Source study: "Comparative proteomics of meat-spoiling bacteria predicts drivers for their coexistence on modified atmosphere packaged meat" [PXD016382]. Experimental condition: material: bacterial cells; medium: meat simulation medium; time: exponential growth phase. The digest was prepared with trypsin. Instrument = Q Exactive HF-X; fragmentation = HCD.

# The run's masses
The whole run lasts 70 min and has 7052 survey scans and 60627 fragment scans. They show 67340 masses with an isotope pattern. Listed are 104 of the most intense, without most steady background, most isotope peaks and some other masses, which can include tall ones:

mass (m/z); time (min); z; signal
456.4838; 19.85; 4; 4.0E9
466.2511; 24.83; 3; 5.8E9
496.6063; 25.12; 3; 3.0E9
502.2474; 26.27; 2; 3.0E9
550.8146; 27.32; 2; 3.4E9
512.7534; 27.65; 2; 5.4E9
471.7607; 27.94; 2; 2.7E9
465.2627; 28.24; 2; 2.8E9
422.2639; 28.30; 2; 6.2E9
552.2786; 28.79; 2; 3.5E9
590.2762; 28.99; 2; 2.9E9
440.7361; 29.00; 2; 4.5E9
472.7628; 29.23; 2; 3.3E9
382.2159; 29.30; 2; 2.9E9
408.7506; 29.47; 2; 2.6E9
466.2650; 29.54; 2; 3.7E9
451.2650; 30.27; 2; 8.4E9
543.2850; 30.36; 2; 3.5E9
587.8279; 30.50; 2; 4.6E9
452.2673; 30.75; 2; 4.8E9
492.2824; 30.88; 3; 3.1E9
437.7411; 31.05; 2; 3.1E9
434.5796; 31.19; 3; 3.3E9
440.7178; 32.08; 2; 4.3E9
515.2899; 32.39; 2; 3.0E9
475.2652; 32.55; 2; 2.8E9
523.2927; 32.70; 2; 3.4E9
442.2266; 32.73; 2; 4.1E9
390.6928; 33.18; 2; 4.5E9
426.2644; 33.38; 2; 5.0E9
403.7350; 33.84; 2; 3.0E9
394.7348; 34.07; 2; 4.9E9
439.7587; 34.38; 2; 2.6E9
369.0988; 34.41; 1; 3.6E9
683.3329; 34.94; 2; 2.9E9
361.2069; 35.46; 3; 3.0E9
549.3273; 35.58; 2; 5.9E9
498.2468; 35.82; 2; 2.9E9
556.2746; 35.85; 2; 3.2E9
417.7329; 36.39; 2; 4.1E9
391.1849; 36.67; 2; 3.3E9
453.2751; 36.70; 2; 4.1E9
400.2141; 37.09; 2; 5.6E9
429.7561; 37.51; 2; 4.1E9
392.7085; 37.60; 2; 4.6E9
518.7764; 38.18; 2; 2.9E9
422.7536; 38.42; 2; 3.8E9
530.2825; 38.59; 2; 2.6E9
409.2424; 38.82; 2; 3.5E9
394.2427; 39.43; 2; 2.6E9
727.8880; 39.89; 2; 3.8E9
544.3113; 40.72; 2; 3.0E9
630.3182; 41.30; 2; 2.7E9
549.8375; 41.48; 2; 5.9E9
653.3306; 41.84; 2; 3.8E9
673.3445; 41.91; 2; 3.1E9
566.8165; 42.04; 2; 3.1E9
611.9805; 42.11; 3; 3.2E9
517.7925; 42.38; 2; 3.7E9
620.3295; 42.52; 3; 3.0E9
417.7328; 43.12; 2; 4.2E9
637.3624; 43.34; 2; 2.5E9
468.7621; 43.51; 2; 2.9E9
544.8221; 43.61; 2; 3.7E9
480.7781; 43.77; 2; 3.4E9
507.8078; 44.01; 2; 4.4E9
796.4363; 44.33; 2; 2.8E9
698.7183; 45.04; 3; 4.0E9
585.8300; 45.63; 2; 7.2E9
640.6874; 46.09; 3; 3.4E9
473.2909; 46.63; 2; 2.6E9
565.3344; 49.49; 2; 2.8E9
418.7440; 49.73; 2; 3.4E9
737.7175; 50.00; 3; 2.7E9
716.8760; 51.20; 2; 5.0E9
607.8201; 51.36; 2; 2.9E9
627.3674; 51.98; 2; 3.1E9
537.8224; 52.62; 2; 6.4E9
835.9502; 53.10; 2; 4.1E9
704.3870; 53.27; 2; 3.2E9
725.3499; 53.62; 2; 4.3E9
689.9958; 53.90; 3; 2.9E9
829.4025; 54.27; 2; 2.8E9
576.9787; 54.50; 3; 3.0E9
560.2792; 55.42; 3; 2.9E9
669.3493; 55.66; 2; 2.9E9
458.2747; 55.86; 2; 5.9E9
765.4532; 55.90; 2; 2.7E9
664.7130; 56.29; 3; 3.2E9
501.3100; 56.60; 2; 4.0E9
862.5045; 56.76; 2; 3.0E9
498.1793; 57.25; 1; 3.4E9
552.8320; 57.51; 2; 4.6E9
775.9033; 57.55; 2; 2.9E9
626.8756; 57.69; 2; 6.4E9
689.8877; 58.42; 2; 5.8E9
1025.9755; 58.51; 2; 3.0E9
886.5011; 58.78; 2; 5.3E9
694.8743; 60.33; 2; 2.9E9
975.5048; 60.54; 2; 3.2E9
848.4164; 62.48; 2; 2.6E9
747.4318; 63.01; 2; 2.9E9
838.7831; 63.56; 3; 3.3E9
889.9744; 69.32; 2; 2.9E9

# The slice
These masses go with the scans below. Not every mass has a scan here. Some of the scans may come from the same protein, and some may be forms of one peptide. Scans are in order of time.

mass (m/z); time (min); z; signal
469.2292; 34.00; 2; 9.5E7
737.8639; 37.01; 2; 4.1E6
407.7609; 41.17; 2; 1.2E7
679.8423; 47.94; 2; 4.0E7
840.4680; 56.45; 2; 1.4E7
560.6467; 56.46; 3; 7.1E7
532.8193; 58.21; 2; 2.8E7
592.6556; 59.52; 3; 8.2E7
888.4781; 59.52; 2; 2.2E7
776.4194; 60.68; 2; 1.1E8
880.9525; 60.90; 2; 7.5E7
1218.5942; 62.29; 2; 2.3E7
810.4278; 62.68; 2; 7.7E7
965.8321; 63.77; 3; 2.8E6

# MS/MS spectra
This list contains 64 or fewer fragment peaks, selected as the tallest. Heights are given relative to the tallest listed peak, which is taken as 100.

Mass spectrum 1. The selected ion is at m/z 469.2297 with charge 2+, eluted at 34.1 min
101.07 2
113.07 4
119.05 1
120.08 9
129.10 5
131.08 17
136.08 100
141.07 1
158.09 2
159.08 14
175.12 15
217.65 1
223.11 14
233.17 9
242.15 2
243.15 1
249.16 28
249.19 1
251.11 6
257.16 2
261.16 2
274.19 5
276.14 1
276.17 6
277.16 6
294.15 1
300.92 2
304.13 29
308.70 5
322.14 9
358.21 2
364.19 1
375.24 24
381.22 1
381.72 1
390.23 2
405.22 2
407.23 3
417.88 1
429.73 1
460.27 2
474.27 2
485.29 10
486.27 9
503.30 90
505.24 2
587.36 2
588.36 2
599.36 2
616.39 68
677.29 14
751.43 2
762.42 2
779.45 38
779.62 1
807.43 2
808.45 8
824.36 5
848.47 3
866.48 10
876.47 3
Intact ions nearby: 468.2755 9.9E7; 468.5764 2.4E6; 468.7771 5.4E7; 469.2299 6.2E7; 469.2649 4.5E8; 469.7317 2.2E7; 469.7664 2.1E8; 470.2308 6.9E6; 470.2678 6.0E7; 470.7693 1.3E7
Peak annotations: 175.12 -> y1, 677.29 -> y6, 120.08 -> imm F, 233.17 -> a2, 276.17 -> y2, 824.36 -> y7, 505.24 -> y4, 261.16 -> b2, 158.09 -> y1-NH3, 243.15 -> b2-H2O
Proposed sequence: LFGDNDTR
P(correct): 90%
Probably mixed in: ASYIQTVR, charge 2, m/z 469.27; its peaks: 159.08 -> b2, 274.19 -> y2, 322.14 -> b3, 375.24 -> y3, 503.30 -> y4, 616.39 -> y5, 779.45 -> y6, 866.48 -> y7

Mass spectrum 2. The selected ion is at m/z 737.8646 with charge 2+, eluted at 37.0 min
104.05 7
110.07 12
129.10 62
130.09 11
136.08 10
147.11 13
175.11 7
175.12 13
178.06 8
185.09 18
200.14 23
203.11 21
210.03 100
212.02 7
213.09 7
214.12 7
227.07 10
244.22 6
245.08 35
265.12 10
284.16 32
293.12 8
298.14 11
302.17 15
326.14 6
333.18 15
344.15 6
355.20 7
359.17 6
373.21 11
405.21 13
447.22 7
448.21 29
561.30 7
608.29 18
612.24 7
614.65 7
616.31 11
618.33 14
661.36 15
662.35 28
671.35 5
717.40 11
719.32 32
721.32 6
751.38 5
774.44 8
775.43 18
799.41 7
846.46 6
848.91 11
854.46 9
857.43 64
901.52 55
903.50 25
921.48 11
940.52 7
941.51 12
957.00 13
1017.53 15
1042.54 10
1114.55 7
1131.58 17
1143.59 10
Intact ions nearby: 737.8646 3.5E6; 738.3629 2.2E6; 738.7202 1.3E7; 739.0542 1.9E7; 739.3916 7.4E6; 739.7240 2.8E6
Peak annotations: 129.10 -> y1-H2O, 245.08 -> b2, 448.21 -> y4, 662.35 -> y6, 775.43 -> y7, 1131.58 -> y11, 1017.53 -> y10, 333.18 -> y3, 147.11 -> y1, 130.09 -> y1-NH3, 227.07 -> b2-H2O, 561.30 -> y5, 612.24 -> b6-NH3, 1114.55 -> y11-NH3, 344.15 -> b3, 846.46 -> y8, 326.14 -> b3-H2O
Proposed sequence: EDVNNGAITIN[+0.9840]GEK
P(correct): 98%

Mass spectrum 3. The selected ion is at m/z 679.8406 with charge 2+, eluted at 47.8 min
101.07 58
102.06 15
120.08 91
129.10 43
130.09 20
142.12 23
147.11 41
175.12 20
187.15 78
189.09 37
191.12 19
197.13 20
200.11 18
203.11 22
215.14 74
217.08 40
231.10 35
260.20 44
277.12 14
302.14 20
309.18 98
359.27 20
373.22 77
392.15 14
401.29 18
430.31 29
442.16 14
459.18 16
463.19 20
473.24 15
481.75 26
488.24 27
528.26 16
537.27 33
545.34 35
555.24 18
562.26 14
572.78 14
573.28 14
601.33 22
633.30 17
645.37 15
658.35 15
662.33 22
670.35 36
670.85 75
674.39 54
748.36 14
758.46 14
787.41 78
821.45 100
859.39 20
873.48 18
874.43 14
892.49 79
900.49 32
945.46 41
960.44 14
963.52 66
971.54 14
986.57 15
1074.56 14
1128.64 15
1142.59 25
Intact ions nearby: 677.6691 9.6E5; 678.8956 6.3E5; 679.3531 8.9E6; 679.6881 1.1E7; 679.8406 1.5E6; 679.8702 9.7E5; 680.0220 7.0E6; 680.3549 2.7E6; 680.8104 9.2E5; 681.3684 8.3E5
Peak annotations: 787.41 -> y6, 373.22 -> y3, 129.10 -> y1-H2O, 147.11 -> y1, 217.08 -> b2, 189.09 -> a2, 900.49 -> y7, 488.24 -> y4, 1142.59 -> y10, 601.33 -> y5, 130.09 -> y1-NH3, 555.24 -> b6-NH3, 102.06 -> imm E, 971.54 -> y8, 442.16 -> b5-NH3
Proposed sequence: SEGNAIWLDPEK
P(correct): 99%

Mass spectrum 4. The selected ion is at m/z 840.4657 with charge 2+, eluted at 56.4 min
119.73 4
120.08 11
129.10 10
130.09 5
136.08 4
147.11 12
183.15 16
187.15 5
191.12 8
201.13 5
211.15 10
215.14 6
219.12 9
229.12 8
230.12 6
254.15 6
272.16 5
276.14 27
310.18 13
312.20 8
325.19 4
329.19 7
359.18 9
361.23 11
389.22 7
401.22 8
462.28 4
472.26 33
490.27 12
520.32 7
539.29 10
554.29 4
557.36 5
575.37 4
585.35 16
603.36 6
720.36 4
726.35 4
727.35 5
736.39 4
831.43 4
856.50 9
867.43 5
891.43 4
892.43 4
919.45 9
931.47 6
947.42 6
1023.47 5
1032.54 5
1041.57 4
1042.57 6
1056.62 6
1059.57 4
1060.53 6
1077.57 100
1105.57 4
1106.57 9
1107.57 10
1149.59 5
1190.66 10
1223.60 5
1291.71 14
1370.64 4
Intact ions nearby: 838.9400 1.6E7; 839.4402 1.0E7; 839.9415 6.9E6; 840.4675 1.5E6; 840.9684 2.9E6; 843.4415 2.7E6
Peak annotations: 1077.57 -> y10, 472.26 -> b5-H2O, 276.14 -> b3, 183.15 -> internal IP-CO, 585.35 -> b6-H2O, 1291.71 -> y12, 147.11 -> y1, 490.27 -> b5, 120.08 -> imm F, 361.23 -> a4, 211.15 -> internal IP, 129.10 -> y1-H2O, 1190.66 -> y11, 539.29 -> y10 2+, 219.12 -> b2, 312.20 -> internal TIP, 191.12 -> a2, 520.32 -> y5, 389.22 -> b4, 254.15 -> internal GLT-H2O, 215.14 -> internal LT, 603.36 -> b6, 272.16 -> internal GLT, 867.43 -> y8, 187.15 -> internal LT-CO, 130.09 -> y1-NH3, 736.39 -> y7, 1059.57 -> y10-H2O, 462.28 -> a5
Proposed sequence: AFGLTIPLMTDSTGKK
P(correct): 99%

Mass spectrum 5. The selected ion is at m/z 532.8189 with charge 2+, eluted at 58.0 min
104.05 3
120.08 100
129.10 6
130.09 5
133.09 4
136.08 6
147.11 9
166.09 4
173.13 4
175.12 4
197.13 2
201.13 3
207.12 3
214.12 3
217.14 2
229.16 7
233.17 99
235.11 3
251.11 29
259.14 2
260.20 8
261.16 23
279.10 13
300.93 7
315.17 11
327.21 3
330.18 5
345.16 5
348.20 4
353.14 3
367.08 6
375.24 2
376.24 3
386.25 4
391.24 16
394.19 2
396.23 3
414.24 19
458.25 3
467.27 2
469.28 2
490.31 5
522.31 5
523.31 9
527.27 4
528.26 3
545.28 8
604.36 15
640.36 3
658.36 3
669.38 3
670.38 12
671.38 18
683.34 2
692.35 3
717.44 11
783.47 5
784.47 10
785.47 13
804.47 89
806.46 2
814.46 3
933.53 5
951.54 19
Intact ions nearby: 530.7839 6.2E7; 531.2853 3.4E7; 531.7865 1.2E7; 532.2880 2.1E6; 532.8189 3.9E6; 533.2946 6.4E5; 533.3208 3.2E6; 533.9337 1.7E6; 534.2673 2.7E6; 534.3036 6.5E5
Peak annotations: 120.08 -> imm F, 233.17 -> a2, 804.47 -> y7, 261.16 -> b2, 951.54 -> y8, 414.24 -> internal SINV, 391.24 -> y3, 604.36 -> y5, 315.17 -> internal SIN, 717.44 -> y6, 147.11 -> y1, 260.20 -> y2, 129.10 -> y1-H2O, 490.31 -> y4, 345.16 -> internal NVM, 933.53 -> y8-H2O, 330.18 -> b3-H2O, 130.09 -> y1-NH3, 173.13 -> internal SI-CO, 348.20 -> b3, 235.11 -> internal FS, 104.05 -> imm M, 201.13 -> internal SI, 214.12 -> internal NV, 458.25 -> internal INVM, 207.12 -> internal FS-CO, 327.21 -> internal INV, 467.27 -> y8-H2O 2+
Proposed sequence: LFSINVMLK
P(correct): 99%

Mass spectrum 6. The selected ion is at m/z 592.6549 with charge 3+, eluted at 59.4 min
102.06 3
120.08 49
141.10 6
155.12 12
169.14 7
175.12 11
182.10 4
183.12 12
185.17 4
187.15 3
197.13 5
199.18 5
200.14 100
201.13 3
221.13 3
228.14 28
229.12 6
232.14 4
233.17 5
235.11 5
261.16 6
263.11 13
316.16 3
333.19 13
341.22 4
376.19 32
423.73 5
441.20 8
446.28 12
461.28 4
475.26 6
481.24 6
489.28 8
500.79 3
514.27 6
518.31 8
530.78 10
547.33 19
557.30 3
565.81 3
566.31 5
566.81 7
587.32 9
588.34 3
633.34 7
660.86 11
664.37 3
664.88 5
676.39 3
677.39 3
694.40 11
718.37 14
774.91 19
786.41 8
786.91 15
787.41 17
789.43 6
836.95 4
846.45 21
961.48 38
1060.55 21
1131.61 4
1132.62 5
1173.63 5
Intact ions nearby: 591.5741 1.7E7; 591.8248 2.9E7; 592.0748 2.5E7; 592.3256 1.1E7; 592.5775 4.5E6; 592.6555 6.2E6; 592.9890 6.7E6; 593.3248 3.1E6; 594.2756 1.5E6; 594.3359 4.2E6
Peak annotations: 200.14 -> a2, 120.08 -> imm F, 961.48 -> y9, 376.19 -> internal IDF, 228.14 -> b2, 1060.55 -> y10, 846.45 -> y8, 774.91 -> y14 2+, 718.37 -> y13 2+, 263.11 -> internal DF, 660.86 -> y12 2+, 175.12 -> y1, 530.78 -> y10 2+, 587.32 -> y11 2+, 518.31 -> y4, 489.28 -> internal IIDF, 633.34 -> y5, 229.12 -> internal ID, 261.16 -> internal FL, 475.26 -> internal DFLV, 481.24 -> y9 2+, 789.43 -> y7, 233.17 -> internal FL-CO, 235.11 -> internal DF-CO, 423.73 -> y8 2+, 1173.63 -> y11, 341.22 -> b3, 201.13 -> internal ID-CO
Proposed sequence: NIIDFLVDGGVDQSKR
P(correct): 99%

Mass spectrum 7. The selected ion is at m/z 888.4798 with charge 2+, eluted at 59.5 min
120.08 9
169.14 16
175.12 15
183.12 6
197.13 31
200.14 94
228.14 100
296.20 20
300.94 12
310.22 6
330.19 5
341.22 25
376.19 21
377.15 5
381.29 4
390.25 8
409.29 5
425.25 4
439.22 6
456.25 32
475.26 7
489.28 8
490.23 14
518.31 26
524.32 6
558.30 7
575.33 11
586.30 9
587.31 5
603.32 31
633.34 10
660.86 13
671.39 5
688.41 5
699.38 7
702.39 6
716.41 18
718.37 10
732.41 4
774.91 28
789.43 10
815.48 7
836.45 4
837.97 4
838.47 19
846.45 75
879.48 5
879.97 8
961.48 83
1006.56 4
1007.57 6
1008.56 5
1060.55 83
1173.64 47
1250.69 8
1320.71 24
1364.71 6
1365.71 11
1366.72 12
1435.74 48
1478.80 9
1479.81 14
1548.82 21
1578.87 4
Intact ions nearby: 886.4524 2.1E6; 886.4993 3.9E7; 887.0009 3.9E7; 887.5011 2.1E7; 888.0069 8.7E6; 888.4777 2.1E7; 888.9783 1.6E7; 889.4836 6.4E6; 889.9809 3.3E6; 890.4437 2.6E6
Same neutral mass as scan 6, at another charge and at about the same time. The peaks in common include that scan's y7, y8, y9, y10, y11, y12 2+, y13 2+ and y14 2+.
Peak annotations: 228.14 -> b2, 200.14 -> a2, 961.48 -> y9, 1060.55 -> y10, 846.45 -> y8, 1435.74 -> y13, 1173.64 -> y11, 456.25 -> b4, 603.32 -> b5, 774.91 -> y14 2+, 518.31 -> y4, 341.22 -> b3, 1320.71 -> y12, 1548.82 -> y14, 376.19 -> internal IDF, 716.41 -> b6, 175.12 -> y1, 660.86 -> y12 2+, 575.33 -> a5, 718.37 -> y13 2+, 789.43 -> y7, 633.34 -> y5, 586.30 -> b5-NH3, 120.08 -> imm F, 489.28 -> internal IIDF, 879.97 -> parent-NH3 2+, 390.25 -> y3, 815.48 -> b7, 699.38 -> b6-NH3, 475.26 -> internal DFLV, 439.22 -> b4-NH3, 688.41 -> a6, 879.48 -> parent-H2O 2+, 732.41 -> y6
Proposed sequence: NIIDFLVDGGVDQSKR
P(correct): 99%

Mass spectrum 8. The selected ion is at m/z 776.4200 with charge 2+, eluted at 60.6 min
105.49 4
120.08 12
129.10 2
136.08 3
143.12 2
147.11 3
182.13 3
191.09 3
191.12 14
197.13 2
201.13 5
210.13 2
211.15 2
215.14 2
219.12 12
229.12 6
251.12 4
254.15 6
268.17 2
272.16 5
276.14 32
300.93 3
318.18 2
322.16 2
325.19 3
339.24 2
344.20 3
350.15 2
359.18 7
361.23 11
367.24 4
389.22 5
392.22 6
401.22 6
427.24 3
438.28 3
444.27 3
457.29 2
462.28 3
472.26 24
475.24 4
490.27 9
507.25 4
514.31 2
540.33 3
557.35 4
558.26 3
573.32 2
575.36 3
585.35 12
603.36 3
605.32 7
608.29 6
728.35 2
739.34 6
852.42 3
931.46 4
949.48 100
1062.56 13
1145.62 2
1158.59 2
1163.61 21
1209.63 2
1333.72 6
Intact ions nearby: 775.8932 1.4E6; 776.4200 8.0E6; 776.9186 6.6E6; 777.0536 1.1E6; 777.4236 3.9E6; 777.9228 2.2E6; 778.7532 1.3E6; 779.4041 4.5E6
Compared with scan 4, this peptide measures about 128.09 Da lighter. Shared peaks include that scan's b2, b3, b4, b5, b6 and y1. Shifted by that mass, divided by the ion's charge: scan 4's y5 to 392.22 (y4 here), y7 to 608.29 (y6 here), y8 to 739.34 (y7 here), y10 to 949.48 (y9 here), y10 2+ to 475.24 (y9 2+ here).
Peak annotations: 949.48 -> y9, 276.14 -> b3, 472.26 -> b5-H2O, 1163.61 -> y11, 191.12 -> a2, 1062.56 -> y10, 219.12 -> b2, 120.08 -> imm F, 585.35 -> b6-H2O, 361.23 -> a4, 490.27 -> b5, 608.29 -> y6, 1333.72 -> y13, 254.15 -> internal GLT-H2O, 392.22 -> y4, 739.34 -> y7, 272.16 -> internal GLT, 389.22 -> b4, 931.46 -> y9-H2O, 475.24 -> y9 2+, 507.25 -> y5, 462.28 -> a5, 575.36 -> a6, 603.36 -> b6, 147.11 -> y1, 852.42 -> y8, 129.10 -> y1-H2O, 211.15 -> internal IP, 197.13 -> internal LT-H2O, 318.18 -> internal FGL, 215.14 -> internal LT
Proposed sequence: AFGLTIPLMTDSTGK
P(correct): 99%

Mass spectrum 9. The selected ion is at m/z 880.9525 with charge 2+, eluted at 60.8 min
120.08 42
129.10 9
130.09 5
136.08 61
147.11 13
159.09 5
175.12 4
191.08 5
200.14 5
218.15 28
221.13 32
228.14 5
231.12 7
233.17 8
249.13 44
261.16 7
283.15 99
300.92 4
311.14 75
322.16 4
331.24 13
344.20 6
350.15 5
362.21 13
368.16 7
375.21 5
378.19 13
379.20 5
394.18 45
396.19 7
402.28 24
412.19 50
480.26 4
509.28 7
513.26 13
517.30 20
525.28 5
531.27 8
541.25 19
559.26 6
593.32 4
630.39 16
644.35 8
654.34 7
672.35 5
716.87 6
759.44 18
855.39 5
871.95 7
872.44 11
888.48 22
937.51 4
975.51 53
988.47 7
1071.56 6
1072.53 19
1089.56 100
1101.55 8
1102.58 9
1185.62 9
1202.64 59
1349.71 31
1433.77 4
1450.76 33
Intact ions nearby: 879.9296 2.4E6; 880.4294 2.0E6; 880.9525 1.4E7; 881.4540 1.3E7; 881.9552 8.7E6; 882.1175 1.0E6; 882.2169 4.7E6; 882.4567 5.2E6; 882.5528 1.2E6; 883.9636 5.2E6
Peak annotations: 1089.56 -> y10, 283.15 -> a2, 311.14 -> b2, 136.08 -> imm Y, 1202.64 -> y11, 975.51 -> y9, 412.19 -> b3, 394.18 -> b3-H2O, 249.13 -> internal FT, 120.08 -> imm F, 1450.76 -> y13, 221.13 -> internal FT-CO, 1349.71 -> y12, 218.15 -> y2, 402.28 -> y4, 888.48 -> y8, 517.30 -> y5, 1072.53 -> y10-NH3, 541.25 -> b4-H2O, 630.39 -> y6, 147.11 -> y1, 331.24 -> y3, 378.19 -> internal FTF-H2O, 362.21 -> internal TFL, 872.44 -> parent-NH3 2+, 129.10 -> y1-H2O, 1185.62 -> y11-NH3, 531.27 -> a4, 233.17 -> internal FL-CO, 644.35 -> a5, 261.16 -> internal FL, 396.19 -> internal FTF, 231.12 -> internal FT-H2O, 871.95 -> parent-H2O 2+, 654.34 -> b5-H2O, 509.28 -> internal FTFL, 559.26 -> b4, 344.20 -> internal TFL-H2O, 716.87 -> y13-H2O 2+, 672.35 -> b5, 228.14 -> internal LN, 375.21 -> internal FLN, 130.09 -> y1-NH3, 200.14 -> y2-H2O
Proposed sequence: YFTFLNSEEIDALAK
P(correct): 99%

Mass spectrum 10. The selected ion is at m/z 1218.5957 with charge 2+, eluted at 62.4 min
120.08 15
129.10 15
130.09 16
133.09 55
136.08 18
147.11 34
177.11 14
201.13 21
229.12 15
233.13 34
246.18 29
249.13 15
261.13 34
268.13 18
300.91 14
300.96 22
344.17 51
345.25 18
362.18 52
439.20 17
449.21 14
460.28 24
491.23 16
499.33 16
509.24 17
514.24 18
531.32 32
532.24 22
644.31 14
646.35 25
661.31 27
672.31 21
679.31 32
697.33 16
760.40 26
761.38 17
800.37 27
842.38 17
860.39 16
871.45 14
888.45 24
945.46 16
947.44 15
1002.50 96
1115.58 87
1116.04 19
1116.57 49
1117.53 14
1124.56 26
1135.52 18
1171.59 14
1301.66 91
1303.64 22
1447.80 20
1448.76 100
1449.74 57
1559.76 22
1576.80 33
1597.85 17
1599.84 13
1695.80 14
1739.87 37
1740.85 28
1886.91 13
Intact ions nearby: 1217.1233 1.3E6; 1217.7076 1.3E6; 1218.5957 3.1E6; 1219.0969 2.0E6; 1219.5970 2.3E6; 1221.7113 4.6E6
Peak annotations: 1002.50 -> y9, 1301.66 -> y11, 1115.58 -> y10, 362.18 -> internal PYT, 344.17 -> internal PYT-H2O, 1739.87 -> y14, 261.13 -> internal PY, 147.11 -> y1, 233.13 -> internal PY-CO, 1576.80 -> y13, 531.32 -> y5, 679.31 -> b6-H2O, 246.18 -> y2, 800.37 -> internal PYTFYQ, 1124.56 -> y18 2+, 760.40 -> y7, 646.35 -> y6, 888.45 -> y8, 460.28 -> y4, 532.24 -> b5-H2O, 1559.76 -> y13-NH3, 672.31 -> internal PYTFY, 1116.04 -> y18-NH3 2+, 268.13 -> b3-H2O, 136.08 -> imm Y, 345.25 -> y3, 1135.52 -> b9, 842.38 -> b7-H2O, 439.20 -> internal FYQ, 509.24 -> internal PYTF, 697.33 -> b6, 860.39 -> b7, 130.09 -> y1-NH3, 249.13 -> internal TF, 129.10 -> y1-H2O, 120.08 -> imm F, 449.21 -> b4
Proposed sequence: TSPYTFYQFWLNQNDADVVK
P(correct): 99%

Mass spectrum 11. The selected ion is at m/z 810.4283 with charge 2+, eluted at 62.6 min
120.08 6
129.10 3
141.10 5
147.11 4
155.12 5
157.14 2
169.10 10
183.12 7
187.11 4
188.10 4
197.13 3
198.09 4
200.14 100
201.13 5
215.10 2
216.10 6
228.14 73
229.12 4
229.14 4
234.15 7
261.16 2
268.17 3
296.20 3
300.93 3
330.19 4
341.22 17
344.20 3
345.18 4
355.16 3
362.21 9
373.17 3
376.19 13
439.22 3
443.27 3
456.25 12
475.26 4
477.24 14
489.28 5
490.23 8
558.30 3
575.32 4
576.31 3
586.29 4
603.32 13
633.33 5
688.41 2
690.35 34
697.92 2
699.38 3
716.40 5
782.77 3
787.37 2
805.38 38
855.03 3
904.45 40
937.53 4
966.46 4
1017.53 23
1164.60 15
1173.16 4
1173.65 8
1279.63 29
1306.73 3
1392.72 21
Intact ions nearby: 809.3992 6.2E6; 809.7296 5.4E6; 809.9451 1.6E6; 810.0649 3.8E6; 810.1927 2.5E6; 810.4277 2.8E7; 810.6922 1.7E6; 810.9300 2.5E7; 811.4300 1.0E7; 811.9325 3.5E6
Compared with scan 6, the neutral mass is about 156.10 Da lighter. Recurring here: that scan's b2 and b3. Shifted by that mass: that scan's y4 to 362.21 (y3 here), y5 to 477.24 (y4 here), y7 to 633.33 (y6 here), y8 to 690.35 (y7 here), y9 to 805.38 (y8 here).
Peak annotations: 200.14 -> a2, 228.14 -> b2, 904.45 -> y9, 805.38 -> y8, 690.35 -> y7, 1279.63 -> y12, 1017.53 -> y10, 1392.72 -> y13, 341.22 -> b3, 1164.60 -> y11, 477.24 -> y4, 376.19 -> internal IDF, 603.32 -> b5, 456.25 -> b4, 362.21 -> y3, 234.15 -> y2, 120.08 -> imm F, 216.10 -> internal QS, 716.40 -> b6, 633.33 -> y6, 489.28 -> internal IIDF, 586.29 -> b5-NH3, 475.26 -> internal DFLV, 147.11 -> y1, 188.10 -> internal QS-CO, 198.09 -> internal QS-H2O, 575.32 -> a5, 345.18 -> y3-NH3, 187.11 -> internal VD-CO, 558.30 -> y5-H2O, 576.31 -> y5, 344.20 -> y3-H2O, 439.22 -> b4-NH3, 699.38 -> b6-NH3, 129.10 -> y1-H2O, 215.10 -> internal VD, 787.37 -> y8-H2O, 261.16 -> internal FL, 688.41 -> a6
Proposed sequence: NIIDFLVDGGVDQSK
P(correct): 99%

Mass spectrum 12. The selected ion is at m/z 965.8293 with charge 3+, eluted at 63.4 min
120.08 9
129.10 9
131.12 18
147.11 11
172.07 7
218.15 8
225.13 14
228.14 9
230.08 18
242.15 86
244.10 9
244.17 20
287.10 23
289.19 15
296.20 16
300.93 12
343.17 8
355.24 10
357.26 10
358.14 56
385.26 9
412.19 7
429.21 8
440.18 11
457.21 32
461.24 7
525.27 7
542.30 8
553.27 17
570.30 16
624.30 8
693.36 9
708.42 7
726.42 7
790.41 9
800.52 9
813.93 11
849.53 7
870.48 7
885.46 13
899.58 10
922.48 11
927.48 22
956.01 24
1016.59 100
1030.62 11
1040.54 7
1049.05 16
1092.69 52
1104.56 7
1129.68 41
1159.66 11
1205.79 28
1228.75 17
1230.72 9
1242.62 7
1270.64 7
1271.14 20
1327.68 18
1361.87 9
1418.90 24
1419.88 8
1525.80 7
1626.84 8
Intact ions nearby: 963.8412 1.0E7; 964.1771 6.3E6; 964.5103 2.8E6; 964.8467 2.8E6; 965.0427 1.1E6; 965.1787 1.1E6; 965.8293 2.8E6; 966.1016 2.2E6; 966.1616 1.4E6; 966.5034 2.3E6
Peak annotations: 242.15 -> b2, 956.01 -> y19 2+, 927.48 -> y9, 1271.14 -> y25 2+, 1327.68 -> y26 2+, 1049.05 -> y20 2+, 289.19 -> y3, 225.13 -> b2-NH3, 885.46 -> y26 3+, 813.93 -> y16 2+, 147.11 -> y1, 355.24 -> b3, 228.14 -> internal IGG, 790.41 -> y8, 244.10 -> internal GN[+0.9840]A, 129.10 -> y1-H2O, 218.15 -> y2, 1626.84 -> y16, 1104.56 -> y21-NH3 2+, 1242.62 -> y24 2+, 461.24 -> y5, 870.48 -> y17 2+, 1525.80 -> y15, 1040.54 -> y10
Proposed sequence: LQIGGSDQWGNITSGIDLIHSLEGN[+0.9840]AAK
P(correct): 98%

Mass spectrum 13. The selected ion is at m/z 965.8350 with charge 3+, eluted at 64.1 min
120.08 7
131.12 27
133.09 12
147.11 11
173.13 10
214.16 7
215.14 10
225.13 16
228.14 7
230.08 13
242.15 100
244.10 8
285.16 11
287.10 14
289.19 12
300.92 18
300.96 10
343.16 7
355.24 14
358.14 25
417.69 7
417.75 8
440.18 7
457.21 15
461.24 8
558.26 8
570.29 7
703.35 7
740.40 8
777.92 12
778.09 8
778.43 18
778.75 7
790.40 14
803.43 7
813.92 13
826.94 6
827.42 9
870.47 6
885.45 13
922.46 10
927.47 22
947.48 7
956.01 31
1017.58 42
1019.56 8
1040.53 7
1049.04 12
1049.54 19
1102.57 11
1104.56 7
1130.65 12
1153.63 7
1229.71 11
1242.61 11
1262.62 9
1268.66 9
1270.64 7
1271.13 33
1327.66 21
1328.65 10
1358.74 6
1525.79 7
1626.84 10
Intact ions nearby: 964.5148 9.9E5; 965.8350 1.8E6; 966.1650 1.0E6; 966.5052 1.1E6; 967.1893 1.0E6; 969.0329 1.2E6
Same precursor as scan 12. Recurring here: that scan's y16 2+, y17 2+, y19 2+, y20 2+, y24 2+, y25 2+, y26 2+ and y26 3+.
Peak annotations: 242.15 -> b2, 1271.13 -> y25 2+, 956.01 -> y19 2+, 927.47 -> y9, 1327.66 -> y26 2+, 1049.54 -> y20 2+ iso1, 225.13 -> b2-NH3, 790.40 -> y8, 355.24 -> b3, 885.45 -> y26 3+, 813.92 -> y16 2+, 289.19 -> y3, 1049.04 -> y20 2+, 147.11 -> y1, 285.16 -> internal GNI, 1242.61 -> y24 2+, 215.14 -> internal IT, 1626.84 -> y16, 1262.62 -> y25-NH3 2+, 1268.66 -> y12, 461.24 -> y5, 244.10 -> internal DQ, 228.14 -> internal NI, 947.48 -> y19-NH3 2+, 1040.53 -> y10, 1104.56 -> y21-NH3 2+, 214.16 -> a2, 703.35 -> y7, 1153.63 -> y11, 1525.79 -> y15, 870.47 -> y17 2+
Proposed sequence: LQIGGSDQWGNITSGIDLIHSLEGN[+0.9840]AAK
P(correct): 98%

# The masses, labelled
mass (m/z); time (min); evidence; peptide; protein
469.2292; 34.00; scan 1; LFGDNDTR; tyrS
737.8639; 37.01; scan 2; EDVNNGAITIN[+0.9840]GEK; tyrS
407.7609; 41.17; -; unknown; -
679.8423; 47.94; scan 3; SEGNAIWLDPEK; tyrS
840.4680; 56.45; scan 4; AFGLTIPLMTDSTGKK; tyrS
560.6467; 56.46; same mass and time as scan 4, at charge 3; AFGLTIPLMTDSTGKK; tyrS
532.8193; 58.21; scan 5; LFSINVMLK; tyrS
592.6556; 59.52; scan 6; NIIDFLVDGGVDQSKR; tyrS
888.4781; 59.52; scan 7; NIIDFLVDGGVDQSKR; tyrS
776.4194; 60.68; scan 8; AFGLTIPLMTDSTGK; tyrS
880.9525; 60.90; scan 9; YFTFLNSEEIDALAK; tyrS
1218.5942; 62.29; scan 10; TSPYTFYQFWLNQNDADVVK; tyrS
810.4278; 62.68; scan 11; NIIDFLVDGGVDQSK; tyrS
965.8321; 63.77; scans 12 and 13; LQIGGSDQWGNITSGIDLIHSLEGN[+0.9840]AAK; tyrS

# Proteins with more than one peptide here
- Scans 1, 2, 3, 4, 5, 6, 7, 8, 9, 10, 11, 12 and 13: 11 peptides of Tyrosine--tRNA ligase (tyrS, A0AB35FZJ7). These scans cover residues 107-114, 137-145, 183-226, 230-261, 265-279, 349-364 and 368-381 of its 415 residues.